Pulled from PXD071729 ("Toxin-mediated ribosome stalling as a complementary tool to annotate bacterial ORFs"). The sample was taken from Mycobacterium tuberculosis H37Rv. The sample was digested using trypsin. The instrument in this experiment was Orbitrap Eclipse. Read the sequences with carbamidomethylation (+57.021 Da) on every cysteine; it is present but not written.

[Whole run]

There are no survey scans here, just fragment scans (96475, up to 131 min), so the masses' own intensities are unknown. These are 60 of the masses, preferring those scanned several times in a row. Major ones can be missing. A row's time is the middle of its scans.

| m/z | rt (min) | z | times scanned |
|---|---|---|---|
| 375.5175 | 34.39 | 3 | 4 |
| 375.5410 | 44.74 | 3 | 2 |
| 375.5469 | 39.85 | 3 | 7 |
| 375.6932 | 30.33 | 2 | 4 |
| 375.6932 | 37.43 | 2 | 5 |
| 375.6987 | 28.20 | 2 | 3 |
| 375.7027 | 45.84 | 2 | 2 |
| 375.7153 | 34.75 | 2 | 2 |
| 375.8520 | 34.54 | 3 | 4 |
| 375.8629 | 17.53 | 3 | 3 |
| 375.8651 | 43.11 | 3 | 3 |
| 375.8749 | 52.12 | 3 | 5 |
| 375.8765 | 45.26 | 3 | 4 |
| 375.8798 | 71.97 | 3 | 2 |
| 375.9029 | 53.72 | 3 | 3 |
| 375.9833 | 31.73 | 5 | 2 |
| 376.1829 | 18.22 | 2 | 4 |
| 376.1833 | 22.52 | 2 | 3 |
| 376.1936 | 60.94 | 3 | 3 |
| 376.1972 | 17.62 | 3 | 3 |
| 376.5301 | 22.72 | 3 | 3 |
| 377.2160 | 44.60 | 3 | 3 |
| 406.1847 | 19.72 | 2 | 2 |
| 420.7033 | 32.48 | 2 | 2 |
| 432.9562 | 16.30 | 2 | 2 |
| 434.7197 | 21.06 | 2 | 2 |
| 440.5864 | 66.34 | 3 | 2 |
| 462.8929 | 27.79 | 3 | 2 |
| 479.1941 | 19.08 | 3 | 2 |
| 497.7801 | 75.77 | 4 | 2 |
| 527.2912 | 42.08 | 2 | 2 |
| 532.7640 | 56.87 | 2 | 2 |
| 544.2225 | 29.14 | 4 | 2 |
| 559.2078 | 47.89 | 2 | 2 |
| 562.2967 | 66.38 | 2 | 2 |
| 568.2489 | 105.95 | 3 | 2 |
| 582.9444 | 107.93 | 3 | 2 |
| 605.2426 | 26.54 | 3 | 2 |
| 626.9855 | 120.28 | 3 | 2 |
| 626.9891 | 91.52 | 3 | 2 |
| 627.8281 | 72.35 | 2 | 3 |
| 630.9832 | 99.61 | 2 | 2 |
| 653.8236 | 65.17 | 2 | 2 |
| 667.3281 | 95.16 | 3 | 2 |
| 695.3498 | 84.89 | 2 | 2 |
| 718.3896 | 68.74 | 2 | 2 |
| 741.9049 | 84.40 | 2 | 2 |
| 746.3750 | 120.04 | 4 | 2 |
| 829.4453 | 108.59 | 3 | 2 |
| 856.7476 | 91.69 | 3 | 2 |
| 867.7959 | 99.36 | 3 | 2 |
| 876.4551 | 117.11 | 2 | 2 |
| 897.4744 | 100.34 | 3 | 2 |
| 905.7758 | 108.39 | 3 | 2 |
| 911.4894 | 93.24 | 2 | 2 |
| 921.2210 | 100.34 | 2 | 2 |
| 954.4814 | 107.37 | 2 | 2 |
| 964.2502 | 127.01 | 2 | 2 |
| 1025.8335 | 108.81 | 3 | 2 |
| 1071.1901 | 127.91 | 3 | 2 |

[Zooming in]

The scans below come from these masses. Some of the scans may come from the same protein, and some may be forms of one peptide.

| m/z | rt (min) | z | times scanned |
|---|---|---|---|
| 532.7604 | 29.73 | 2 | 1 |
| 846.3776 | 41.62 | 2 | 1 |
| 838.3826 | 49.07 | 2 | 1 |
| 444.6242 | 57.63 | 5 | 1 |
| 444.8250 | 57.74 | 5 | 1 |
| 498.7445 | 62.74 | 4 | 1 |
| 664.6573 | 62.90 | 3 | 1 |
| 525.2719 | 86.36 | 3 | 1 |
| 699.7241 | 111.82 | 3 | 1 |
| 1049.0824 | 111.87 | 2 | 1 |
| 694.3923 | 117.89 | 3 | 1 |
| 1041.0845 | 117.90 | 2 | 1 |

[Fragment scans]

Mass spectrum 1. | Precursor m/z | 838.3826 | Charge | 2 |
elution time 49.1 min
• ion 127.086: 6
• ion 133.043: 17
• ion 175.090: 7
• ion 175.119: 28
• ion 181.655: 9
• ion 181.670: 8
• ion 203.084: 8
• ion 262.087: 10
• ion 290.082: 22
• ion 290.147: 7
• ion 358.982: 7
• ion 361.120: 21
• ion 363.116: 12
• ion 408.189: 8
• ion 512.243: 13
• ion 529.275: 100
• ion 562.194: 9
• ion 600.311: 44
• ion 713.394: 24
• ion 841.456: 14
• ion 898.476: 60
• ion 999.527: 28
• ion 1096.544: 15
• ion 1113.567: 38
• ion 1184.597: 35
Peptide matches:
#1 AMCEANTGQLAPAADR: 99%
Source protein: Prephenate dehydrogenase (tyrA, O69721)
Peaks accounted for: 133.04 = C(cam) immonium, 175.09 = a2, 175.12 = y1, 203.08 = b2, 262.09 = internal-CE-28, 290.08 = internal-CE, 290.15 = y2, 361.12 = internal-CEA, 363.12 = b3, 512.24 = y5-17, 529.28 = y5, 600.31 = y6, 713.39 = y7, 841.46 = y8, 898.48 = y9, 999.53 = y10, 1096.54 = y11-17, 1113.57 = y11, 1184.60 = y12

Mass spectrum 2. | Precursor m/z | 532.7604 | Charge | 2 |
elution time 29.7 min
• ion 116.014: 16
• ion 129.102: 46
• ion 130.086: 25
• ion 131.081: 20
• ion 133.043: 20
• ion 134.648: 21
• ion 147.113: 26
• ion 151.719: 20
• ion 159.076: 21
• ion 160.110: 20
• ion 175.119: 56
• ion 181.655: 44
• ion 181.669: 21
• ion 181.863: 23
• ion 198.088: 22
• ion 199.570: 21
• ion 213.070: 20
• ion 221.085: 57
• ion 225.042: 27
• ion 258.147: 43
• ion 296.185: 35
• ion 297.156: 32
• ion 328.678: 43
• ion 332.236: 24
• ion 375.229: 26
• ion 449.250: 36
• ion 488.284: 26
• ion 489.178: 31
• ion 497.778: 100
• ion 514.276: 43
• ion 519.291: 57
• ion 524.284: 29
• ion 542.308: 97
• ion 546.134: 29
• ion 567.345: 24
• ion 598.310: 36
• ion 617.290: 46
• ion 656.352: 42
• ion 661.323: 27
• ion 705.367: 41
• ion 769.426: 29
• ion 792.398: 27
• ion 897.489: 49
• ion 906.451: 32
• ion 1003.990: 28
Peptide matches:
#1 SANSYGAAAPR: 99%
Source protein: ESX-2 secretion system ATPase EccB2 (eccB2, P9WNR5)
Peaks accounted for: 131.08 = a2, 159.08 = b2, 175.12 = y1, 542.31 = y6, 705.37 = y7, 792.40 = y8
Probably co-isolated: APGAIHGTSVR/2 at m/z 533.29, with 297.16 = b4, 519.29 = y5, 656.35 = y6, 769.43 = y7, 897.49 = y9

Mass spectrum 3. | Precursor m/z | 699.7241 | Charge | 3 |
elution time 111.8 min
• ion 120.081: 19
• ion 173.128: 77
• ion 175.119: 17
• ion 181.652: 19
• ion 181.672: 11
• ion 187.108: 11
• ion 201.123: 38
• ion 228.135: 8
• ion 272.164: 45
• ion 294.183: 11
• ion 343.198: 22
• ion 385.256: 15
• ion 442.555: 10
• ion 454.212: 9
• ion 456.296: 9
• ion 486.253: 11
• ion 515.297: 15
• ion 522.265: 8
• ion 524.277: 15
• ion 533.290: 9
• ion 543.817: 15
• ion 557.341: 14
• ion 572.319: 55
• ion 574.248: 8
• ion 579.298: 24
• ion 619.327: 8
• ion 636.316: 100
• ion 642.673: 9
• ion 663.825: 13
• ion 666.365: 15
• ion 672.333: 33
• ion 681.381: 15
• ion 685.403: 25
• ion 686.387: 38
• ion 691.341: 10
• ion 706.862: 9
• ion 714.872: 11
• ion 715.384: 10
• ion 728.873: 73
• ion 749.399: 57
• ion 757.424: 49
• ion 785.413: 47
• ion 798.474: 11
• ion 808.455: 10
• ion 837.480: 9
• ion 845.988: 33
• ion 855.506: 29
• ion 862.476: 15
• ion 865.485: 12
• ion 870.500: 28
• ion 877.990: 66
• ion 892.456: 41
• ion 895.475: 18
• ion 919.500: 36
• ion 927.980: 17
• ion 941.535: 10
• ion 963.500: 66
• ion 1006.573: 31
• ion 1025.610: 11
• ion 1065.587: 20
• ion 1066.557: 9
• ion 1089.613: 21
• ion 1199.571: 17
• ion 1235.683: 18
Peptide matches:
#1 TVAAPPVCVLGLGLIGGSIM[Oxidation]R: 99%
Source protein: Prephenate dehydrogenase (tyrA, O69721)
Peaks accounted for: 173.13 = a2, 175.12 = y1, 201.12 = b2, 228.14 = internal-GLG, 272.16 = b3, 294.18 = internal-PPV, 343.20 = b4, 454.21 = internal-PPVC, 515.30 = y5-64, 522.27 = y4, 572.32 = y6-64, 579.30 = y5, 636.32 = y6, 666.37 = internal-PPVCVL, 685.40 = y7-64, 749.40 = y7, 845.99 = y17-64^2+, 855.51 = y9-64, 862.48 = y8, 877.99 = y17^2+, 895.48 = b9, 919.50 = y9, 1025.61 = y11-64, 1065.59 = b11, 1089.61 = y11, 1235.68 = b13
Probably co-isolated: TRRPSVCNAAETLLVDAAIAETALPR/4 at m/z 699.63, with 385.26 = y3, 456.30 = y4, 557.34 = y5, 686.39 = y6, 757.42 = y7

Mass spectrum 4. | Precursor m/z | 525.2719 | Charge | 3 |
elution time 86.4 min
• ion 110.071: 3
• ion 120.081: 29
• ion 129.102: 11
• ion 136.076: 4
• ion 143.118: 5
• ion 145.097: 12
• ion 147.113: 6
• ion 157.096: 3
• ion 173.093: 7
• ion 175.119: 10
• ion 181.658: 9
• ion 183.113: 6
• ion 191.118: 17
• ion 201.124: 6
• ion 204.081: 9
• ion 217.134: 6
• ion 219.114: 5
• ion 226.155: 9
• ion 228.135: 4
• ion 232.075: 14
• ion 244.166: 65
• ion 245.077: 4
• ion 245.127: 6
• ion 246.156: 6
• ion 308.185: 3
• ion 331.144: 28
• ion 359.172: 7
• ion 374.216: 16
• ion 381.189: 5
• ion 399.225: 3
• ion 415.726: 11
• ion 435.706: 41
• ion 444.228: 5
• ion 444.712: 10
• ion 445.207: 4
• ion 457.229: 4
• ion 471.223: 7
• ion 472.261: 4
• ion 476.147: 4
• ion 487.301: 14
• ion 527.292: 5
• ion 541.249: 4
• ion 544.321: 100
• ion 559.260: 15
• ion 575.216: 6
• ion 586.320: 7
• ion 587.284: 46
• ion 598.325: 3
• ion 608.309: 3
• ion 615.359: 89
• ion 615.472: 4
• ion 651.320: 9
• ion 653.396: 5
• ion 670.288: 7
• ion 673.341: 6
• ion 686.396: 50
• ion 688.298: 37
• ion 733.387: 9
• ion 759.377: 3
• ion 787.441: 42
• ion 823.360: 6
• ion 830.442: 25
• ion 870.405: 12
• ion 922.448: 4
Peptide matches:
#1 CAVLDEVTAAGLQAR: 99%
Source protein: Prephenate dehydrogenase (tyrA, O69721)
Peaks accounted for: 145.10 = internal-TA-28, 173.09 = internal-TA, 175.12 = y1, 183.11 = internal-VT-18, 201.12 = internal-VT, 204.08 = a2, 232.08 = b2, 245.08 = internal-DE, 246.16 = y2, 308.19 = y6^2+, 331.14 = b3, 374.22 = y3, 399.23 = internal-AVLD, 444.23 = b4, 457.23 = internal-VLDE, 487.30 = y4, 527.29 = y5-17, 541.25 = b5-18, 544.32 = y5, 559.26 = b5, 615.36 = y6, 670.29 = b6-18, 686.40 = y7, 688.30 = b6, 787.44 = y8, 870.41 = b8-18

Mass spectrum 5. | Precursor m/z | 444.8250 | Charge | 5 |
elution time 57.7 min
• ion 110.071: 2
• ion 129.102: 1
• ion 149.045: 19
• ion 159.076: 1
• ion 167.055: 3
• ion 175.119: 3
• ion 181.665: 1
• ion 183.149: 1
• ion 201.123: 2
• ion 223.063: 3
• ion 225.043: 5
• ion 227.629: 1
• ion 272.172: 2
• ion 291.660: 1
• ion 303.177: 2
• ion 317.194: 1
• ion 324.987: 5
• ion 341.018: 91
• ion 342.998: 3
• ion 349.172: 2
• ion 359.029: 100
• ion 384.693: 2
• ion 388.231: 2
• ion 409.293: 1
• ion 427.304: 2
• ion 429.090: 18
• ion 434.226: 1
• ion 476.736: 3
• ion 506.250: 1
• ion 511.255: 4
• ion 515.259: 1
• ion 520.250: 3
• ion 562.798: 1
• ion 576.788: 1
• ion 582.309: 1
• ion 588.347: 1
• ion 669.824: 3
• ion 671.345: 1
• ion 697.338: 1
Peptide matches:
#1 ARDSLQSHGSIADLADAGHAAR via the M+1 peak: 90%
Source protein: Prephenate dehydrogenase (tyrA, O69721)
Peaks accounted for: 110.07 = H immonium, 175.12 = y1, 227.63 = y4^2+, 291.66 = y6^2+, 317.19 = y3, 349.17 = y7^2+, 384.69 = y8^2+, 476.74 = b9^2+, 520.25 = b10^2+, 576.79 = b11^2+, 582.31 = y6, 669.82 = b13^2+, 671.35 = b6, 697.34 = y7

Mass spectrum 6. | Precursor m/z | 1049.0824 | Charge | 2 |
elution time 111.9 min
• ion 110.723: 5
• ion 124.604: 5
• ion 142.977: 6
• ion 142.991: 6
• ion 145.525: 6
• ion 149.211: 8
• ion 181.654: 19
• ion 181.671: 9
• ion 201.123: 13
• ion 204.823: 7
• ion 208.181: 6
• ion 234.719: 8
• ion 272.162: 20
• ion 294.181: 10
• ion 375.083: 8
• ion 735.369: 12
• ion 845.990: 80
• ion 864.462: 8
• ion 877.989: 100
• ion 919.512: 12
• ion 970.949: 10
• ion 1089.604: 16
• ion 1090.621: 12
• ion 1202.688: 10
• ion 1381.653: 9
The same neutral mass as scan 3, in a different charge state and at about the same time. The peaks in common include scan 3's b2, b3, y9, y11 and y17^2+.
Peptide matches:
#1 TVAAPPVCVLGLGLIGGSIM[Oxidation]R: 90%
Source protein: Prephenate dehydrogenase (tyrA, O69721)
Peaks accounted for: 201.12 = b2, 272.16 = b3, 294.18 = internal-PPV, 845.99 = y17-64^2+, 877.99 = y17^2+, 919.51 = y9, 1089.60 = y11, 1202.69 = y12

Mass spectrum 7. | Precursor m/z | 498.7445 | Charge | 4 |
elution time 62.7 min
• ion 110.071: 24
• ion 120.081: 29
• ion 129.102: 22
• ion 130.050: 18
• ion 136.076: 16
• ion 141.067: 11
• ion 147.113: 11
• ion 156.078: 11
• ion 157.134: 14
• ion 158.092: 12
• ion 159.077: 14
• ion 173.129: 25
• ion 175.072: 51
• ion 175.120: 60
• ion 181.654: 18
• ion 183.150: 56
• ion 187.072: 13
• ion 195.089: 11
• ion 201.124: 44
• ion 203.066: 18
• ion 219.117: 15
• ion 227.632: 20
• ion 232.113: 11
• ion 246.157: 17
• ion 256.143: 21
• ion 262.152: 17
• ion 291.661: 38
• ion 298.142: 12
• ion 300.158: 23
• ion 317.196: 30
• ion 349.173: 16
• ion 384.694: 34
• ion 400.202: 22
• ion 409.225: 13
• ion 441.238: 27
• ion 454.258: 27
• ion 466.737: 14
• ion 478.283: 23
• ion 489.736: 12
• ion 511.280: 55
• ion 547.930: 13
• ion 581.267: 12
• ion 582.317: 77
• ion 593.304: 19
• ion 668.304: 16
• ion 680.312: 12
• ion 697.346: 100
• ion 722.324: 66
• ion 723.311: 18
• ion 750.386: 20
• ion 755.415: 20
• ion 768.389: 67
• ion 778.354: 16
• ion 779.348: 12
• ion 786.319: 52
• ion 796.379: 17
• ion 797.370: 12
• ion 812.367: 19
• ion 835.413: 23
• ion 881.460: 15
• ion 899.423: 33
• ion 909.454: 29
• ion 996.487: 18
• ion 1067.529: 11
Peptide matches:
#1 DSLQSHGSIADLADAGHAAR: 99%
Source protein: Prephenate dehydrogenase (tyrA, O69721)
Peaks accounted for: 110.07 = H immonium, 158.09 = y1-17, 159.08 = internal-AD-28, 173.13 = internal-SL-28, 175.07 = a2, 175.12 = y1, 187.07 = internal-AD, 195.09 = internal-HG, 201.12 = internal-SL, 203.07 = b2, 219.12 = y4-17^2+, 227.63 = y4^2+, 246.16 = y2, 256.14 = y5^2+, 291.66 = y6^2+, 298.14 = b3-18, 300.16 = internal-IAD, 317.20 = y3, 349.17 = y7^2+, 384.69 = y8^2+, 441.24 = y9^2+, 454.26 = y4, 489.74 = b10-18^2+, 511.28 = y5, 582.32 = y6, 668.30 = b6, 680.31 = y7-17, 697.35 = y7, 750.39 = y8-18, 768.39 = y8, 812.37 = b8, 881.46 = y9, 996.49 = b10, 1067.53 = y11

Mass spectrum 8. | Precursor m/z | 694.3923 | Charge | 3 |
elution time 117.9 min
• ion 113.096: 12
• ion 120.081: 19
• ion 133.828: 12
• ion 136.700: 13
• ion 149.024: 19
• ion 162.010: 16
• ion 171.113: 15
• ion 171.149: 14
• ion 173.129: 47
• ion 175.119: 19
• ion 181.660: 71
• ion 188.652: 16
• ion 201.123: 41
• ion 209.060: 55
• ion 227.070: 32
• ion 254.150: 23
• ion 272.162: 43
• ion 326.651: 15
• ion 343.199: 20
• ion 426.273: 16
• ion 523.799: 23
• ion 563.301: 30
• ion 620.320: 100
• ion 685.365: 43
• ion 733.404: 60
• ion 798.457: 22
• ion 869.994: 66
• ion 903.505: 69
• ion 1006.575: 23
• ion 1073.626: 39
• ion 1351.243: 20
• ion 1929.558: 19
Relative to scan 6, the neutral mass is about 16.00 Da lighter. The peaks in common include that scan's b2 and b3. Shifted by that mass, divided by the ion's charge: that scan's y9 to 903.51, y11 to 1073.63, y17^2+ to 869.99.
Peptide matches:
#1 TVAAPPVCVLGLGLIGGSIMR: 90%
Source protein: Prephenate dehydrogenase (tyrA, O69721)
Peaks accounted for: 171.11 = internal-VA, 173.13 = a2, 175.12 = y1, 201.12 = b2, 254.15 = b3-18, 272.16 = b3, 343.20 = b4, 563.30 = y5, 620.32 = y6, 733.40 = y7, 869.99 = y17^2+, 903.51 = y9, 1073.63 = y11

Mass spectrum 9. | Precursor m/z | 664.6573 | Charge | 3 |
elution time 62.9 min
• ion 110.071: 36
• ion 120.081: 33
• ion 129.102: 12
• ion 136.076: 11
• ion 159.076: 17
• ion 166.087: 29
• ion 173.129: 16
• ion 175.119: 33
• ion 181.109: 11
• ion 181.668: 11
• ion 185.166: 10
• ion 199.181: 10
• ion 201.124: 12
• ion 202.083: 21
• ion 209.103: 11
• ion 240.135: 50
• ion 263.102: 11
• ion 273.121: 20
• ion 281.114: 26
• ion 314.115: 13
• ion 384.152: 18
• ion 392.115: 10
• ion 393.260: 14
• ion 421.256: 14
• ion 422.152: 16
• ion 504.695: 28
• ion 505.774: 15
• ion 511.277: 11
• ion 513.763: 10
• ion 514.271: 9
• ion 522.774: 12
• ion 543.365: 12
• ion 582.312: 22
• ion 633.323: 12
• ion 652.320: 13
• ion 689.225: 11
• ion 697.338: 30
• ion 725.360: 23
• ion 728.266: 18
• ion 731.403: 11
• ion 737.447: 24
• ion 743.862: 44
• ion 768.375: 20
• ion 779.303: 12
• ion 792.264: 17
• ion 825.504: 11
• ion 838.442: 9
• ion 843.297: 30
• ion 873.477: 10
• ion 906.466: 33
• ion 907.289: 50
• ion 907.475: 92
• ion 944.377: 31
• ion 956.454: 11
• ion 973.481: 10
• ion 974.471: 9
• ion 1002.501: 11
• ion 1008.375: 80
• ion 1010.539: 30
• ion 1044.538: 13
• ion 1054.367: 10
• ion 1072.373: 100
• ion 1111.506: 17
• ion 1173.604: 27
The same neutral mass as scan 7, at another charge and at about the same time. Recurring here: scan 7's y1, y5, y6, y7 and y8.
Peptide matches:
#1 DSLQSHGSIADLADAGHAAR: 90%
Source protein: Prephenate dehydrogenase (tyrA, O69721)
Peaks accounted for: 110.07 = H immonium, 175.12 = y1, 511.28 = y5, 582.31 = y6, 697.34 = y7, 768.38 = y8, 1111.51 = b11

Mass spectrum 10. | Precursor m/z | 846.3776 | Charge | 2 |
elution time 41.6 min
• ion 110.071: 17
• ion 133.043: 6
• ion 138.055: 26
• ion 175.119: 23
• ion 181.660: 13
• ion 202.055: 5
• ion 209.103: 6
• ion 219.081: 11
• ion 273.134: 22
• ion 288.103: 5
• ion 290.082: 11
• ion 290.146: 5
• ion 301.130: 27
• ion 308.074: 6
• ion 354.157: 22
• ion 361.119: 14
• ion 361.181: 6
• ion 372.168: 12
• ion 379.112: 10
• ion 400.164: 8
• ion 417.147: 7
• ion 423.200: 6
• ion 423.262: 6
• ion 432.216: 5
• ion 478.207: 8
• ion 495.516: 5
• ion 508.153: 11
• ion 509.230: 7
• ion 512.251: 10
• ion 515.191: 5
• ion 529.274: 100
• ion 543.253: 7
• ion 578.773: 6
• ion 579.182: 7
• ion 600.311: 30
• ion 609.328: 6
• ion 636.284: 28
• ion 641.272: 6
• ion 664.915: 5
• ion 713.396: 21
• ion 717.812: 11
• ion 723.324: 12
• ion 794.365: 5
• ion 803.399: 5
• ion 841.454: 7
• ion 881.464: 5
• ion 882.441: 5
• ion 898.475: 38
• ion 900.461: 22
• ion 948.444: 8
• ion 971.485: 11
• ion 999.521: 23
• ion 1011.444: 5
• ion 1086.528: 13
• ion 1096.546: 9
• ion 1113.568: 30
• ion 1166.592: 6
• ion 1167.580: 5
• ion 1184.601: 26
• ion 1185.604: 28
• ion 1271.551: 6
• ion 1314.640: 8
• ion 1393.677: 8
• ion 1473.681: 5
Compared with scan 1, the neutral mass is about 15.99 Da heavier. The peaks in common include that scan's y5, y6, y7, y8, y9, y10, y11 and y12. Moved by the same mass: scan 1's b2 to 219.08, b3 to 379.11.
Peptide matches:
#1 AM[Oxidation]CEANTGQLAPAADR: 99%
Source protein: Prephenate dehydrogenase (tyrA, O69721)
Peaks accounted for: 133.04 = C(cam) immonium, 175.12 = y1, 219.08 = b2, 290.08 = internal-CE, 290.15 = y2, 308.07 = internal-M[Oxidation]C, 361.12 = internal-CEA, 361.18 = y3, 379.11 = b3, 432.22 = y4, 508.15 = b4, 512.25 = y5-17, 515.19 = b5-64, 529.27 = y5, 600.31 = y6, 713.40 = y7, 841.45 = y8, 898.48 = y9, 999.52 = y10, 1096.55 = y11-17, 1113.57 = y11, 1166.59 = y12-18, 1167.58 = y12-17, 1184.60 = y12, 1185.60 = y12 isotope, 1473.68 = y14

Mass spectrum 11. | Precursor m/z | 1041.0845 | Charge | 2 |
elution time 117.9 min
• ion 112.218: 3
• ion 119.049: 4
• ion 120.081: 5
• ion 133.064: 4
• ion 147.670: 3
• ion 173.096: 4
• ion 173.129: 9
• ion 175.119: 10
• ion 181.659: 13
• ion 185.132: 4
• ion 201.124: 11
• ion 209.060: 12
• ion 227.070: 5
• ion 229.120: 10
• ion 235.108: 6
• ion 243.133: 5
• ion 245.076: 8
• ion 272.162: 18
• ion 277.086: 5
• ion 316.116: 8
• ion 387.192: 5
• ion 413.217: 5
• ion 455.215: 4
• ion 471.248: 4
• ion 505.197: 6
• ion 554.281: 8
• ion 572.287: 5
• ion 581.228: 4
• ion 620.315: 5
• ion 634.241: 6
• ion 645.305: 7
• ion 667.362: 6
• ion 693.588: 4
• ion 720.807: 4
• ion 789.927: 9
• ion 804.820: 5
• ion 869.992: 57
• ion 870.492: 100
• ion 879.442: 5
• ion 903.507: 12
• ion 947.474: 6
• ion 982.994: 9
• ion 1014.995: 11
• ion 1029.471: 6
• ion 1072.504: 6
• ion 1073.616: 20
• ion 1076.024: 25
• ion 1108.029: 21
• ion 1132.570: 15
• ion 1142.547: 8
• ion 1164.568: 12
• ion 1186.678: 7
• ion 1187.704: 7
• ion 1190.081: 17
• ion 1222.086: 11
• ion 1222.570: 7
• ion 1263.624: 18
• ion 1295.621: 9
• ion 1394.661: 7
The same neutral mass as scan 8, at another charge and at about the same time. Shared peaks include that scan's b2, b3, y1, y6, y9, y11 and y17^2+.
Peptide matches:
#1 TVAAPPVCVLGLGLIGGSIMR: 90%
Source protein: Prephenate dehydrogenase (tyrA, O69721)
Peaks accounted for: 173.13 = a2, 175.12 = y1, 201.12 = b2, 272.16 = b3, 620.32 = y6, 869.99 = y17^2+, 870.49 = y17^2+ isotope, 903.51 = y9, 1073.62 = y11, 1186.68 = y12

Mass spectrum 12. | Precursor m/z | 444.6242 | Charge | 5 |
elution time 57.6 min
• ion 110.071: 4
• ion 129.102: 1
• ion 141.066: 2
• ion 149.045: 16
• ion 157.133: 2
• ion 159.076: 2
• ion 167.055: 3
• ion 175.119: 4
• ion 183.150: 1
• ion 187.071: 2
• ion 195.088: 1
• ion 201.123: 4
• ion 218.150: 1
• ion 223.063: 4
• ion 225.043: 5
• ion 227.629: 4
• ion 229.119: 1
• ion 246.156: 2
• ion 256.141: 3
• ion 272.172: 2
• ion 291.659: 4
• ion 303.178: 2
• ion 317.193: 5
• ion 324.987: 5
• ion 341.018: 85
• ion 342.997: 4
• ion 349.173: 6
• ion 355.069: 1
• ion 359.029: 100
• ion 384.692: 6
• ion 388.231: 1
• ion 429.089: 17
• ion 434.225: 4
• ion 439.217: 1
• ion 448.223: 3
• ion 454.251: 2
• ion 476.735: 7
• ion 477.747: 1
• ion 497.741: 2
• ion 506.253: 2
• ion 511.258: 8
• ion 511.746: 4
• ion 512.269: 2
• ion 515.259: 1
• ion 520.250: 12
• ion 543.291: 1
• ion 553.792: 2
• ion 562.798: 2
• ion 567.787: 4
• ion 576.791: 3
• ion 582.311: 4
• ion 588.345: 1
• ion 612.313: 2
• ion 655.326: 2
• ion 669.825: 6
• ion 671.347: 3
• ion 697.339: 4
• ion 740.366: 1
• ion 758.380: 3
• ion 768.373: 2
Compared with scan 9, this peptide measures about 227.13 Da heavier. Recurring here: that scan's y1, y6, y7 and y8.
Peptide matches:
#1 ARDSLQSHGSIADLADAGHAAR: 99%
Source protein: Prephenate dehydrogenase (tyrA, O69721)
Peaks accounted for: 110.07 = H immonium, 175.12 = y1, 227.63 = y4^2+, 246.16 = y2, 256.14 = y5^2+, 291.66 = y6^2+, 317.19 = y3, 349.17 = y7^2+, 384.69 = y8^2+, 439.22 = b8-18^2+, 448.22 = b8^2+, 454.25 = y4, 476.74 = b9^2+, 520.25 = b10^2+, 543.29 = b5, 567.79 = b11-18^2+, 576.79 = b11^2+, 582.31 = y6, 612.31 = b12^2+, 669.83 = b13^2+, 671.35 = b6, 697.34 = y7, 740.37 = b7-18, 758.38 = b7, 768.37 = y8

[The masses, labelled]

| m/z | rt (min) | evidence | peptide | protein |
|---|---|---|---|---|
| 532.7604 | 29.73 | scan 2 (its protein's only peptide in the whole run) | SANSYGAAAPR | eccB2 (rests on one peptide) |
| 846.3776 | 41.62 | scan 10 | AM[Oxidation]CEANTGQLAPAADR | tyrA |
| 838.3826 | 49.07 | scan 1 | AMCEANTGQLAPAADR | tyrA |
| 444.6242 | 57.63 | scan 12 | ARDSLQSHGSIADLADAGHAAR | tyrA |
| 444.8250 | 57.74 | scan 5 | ARDSLQSHGSIADLADAGHAAR via the M+1 peak | tyrA |
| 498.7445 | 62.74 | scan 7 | DSLQSHGSIADLADAGHAAR | tyrA |
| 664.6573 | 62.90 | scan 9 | DSLQSHGSIADLADAGHAAR | tyrA |
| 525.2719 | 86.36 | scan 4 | CAVLDEVTAAGLQAR | tyrA |
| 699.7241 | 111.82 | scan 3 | TVAAPPVCVLGLGLIGGSIM[Oxidation]R | tyrA |
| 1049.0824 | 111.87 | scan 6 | TVAAPPVCVLGLGLIGGSIM[Oxidation]R | tyrA |
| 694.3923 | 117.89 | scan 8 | TVAAPPVCVLGLGLIGGSIMR | tyrA |
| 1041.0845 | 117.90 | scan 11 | TVAAPPVCVLGLGLIGGSIMR | tyrA |

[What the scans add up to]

- Scans 1, 3, 4, 5, 6, 7, 8, 9, 10, 11 and 12: 5 peptides of Prephenate dehydrogenase (tyrA, O69721). These scans cover residues 4-24, 104-118, 233-248 and 256-277 of its 323 residues.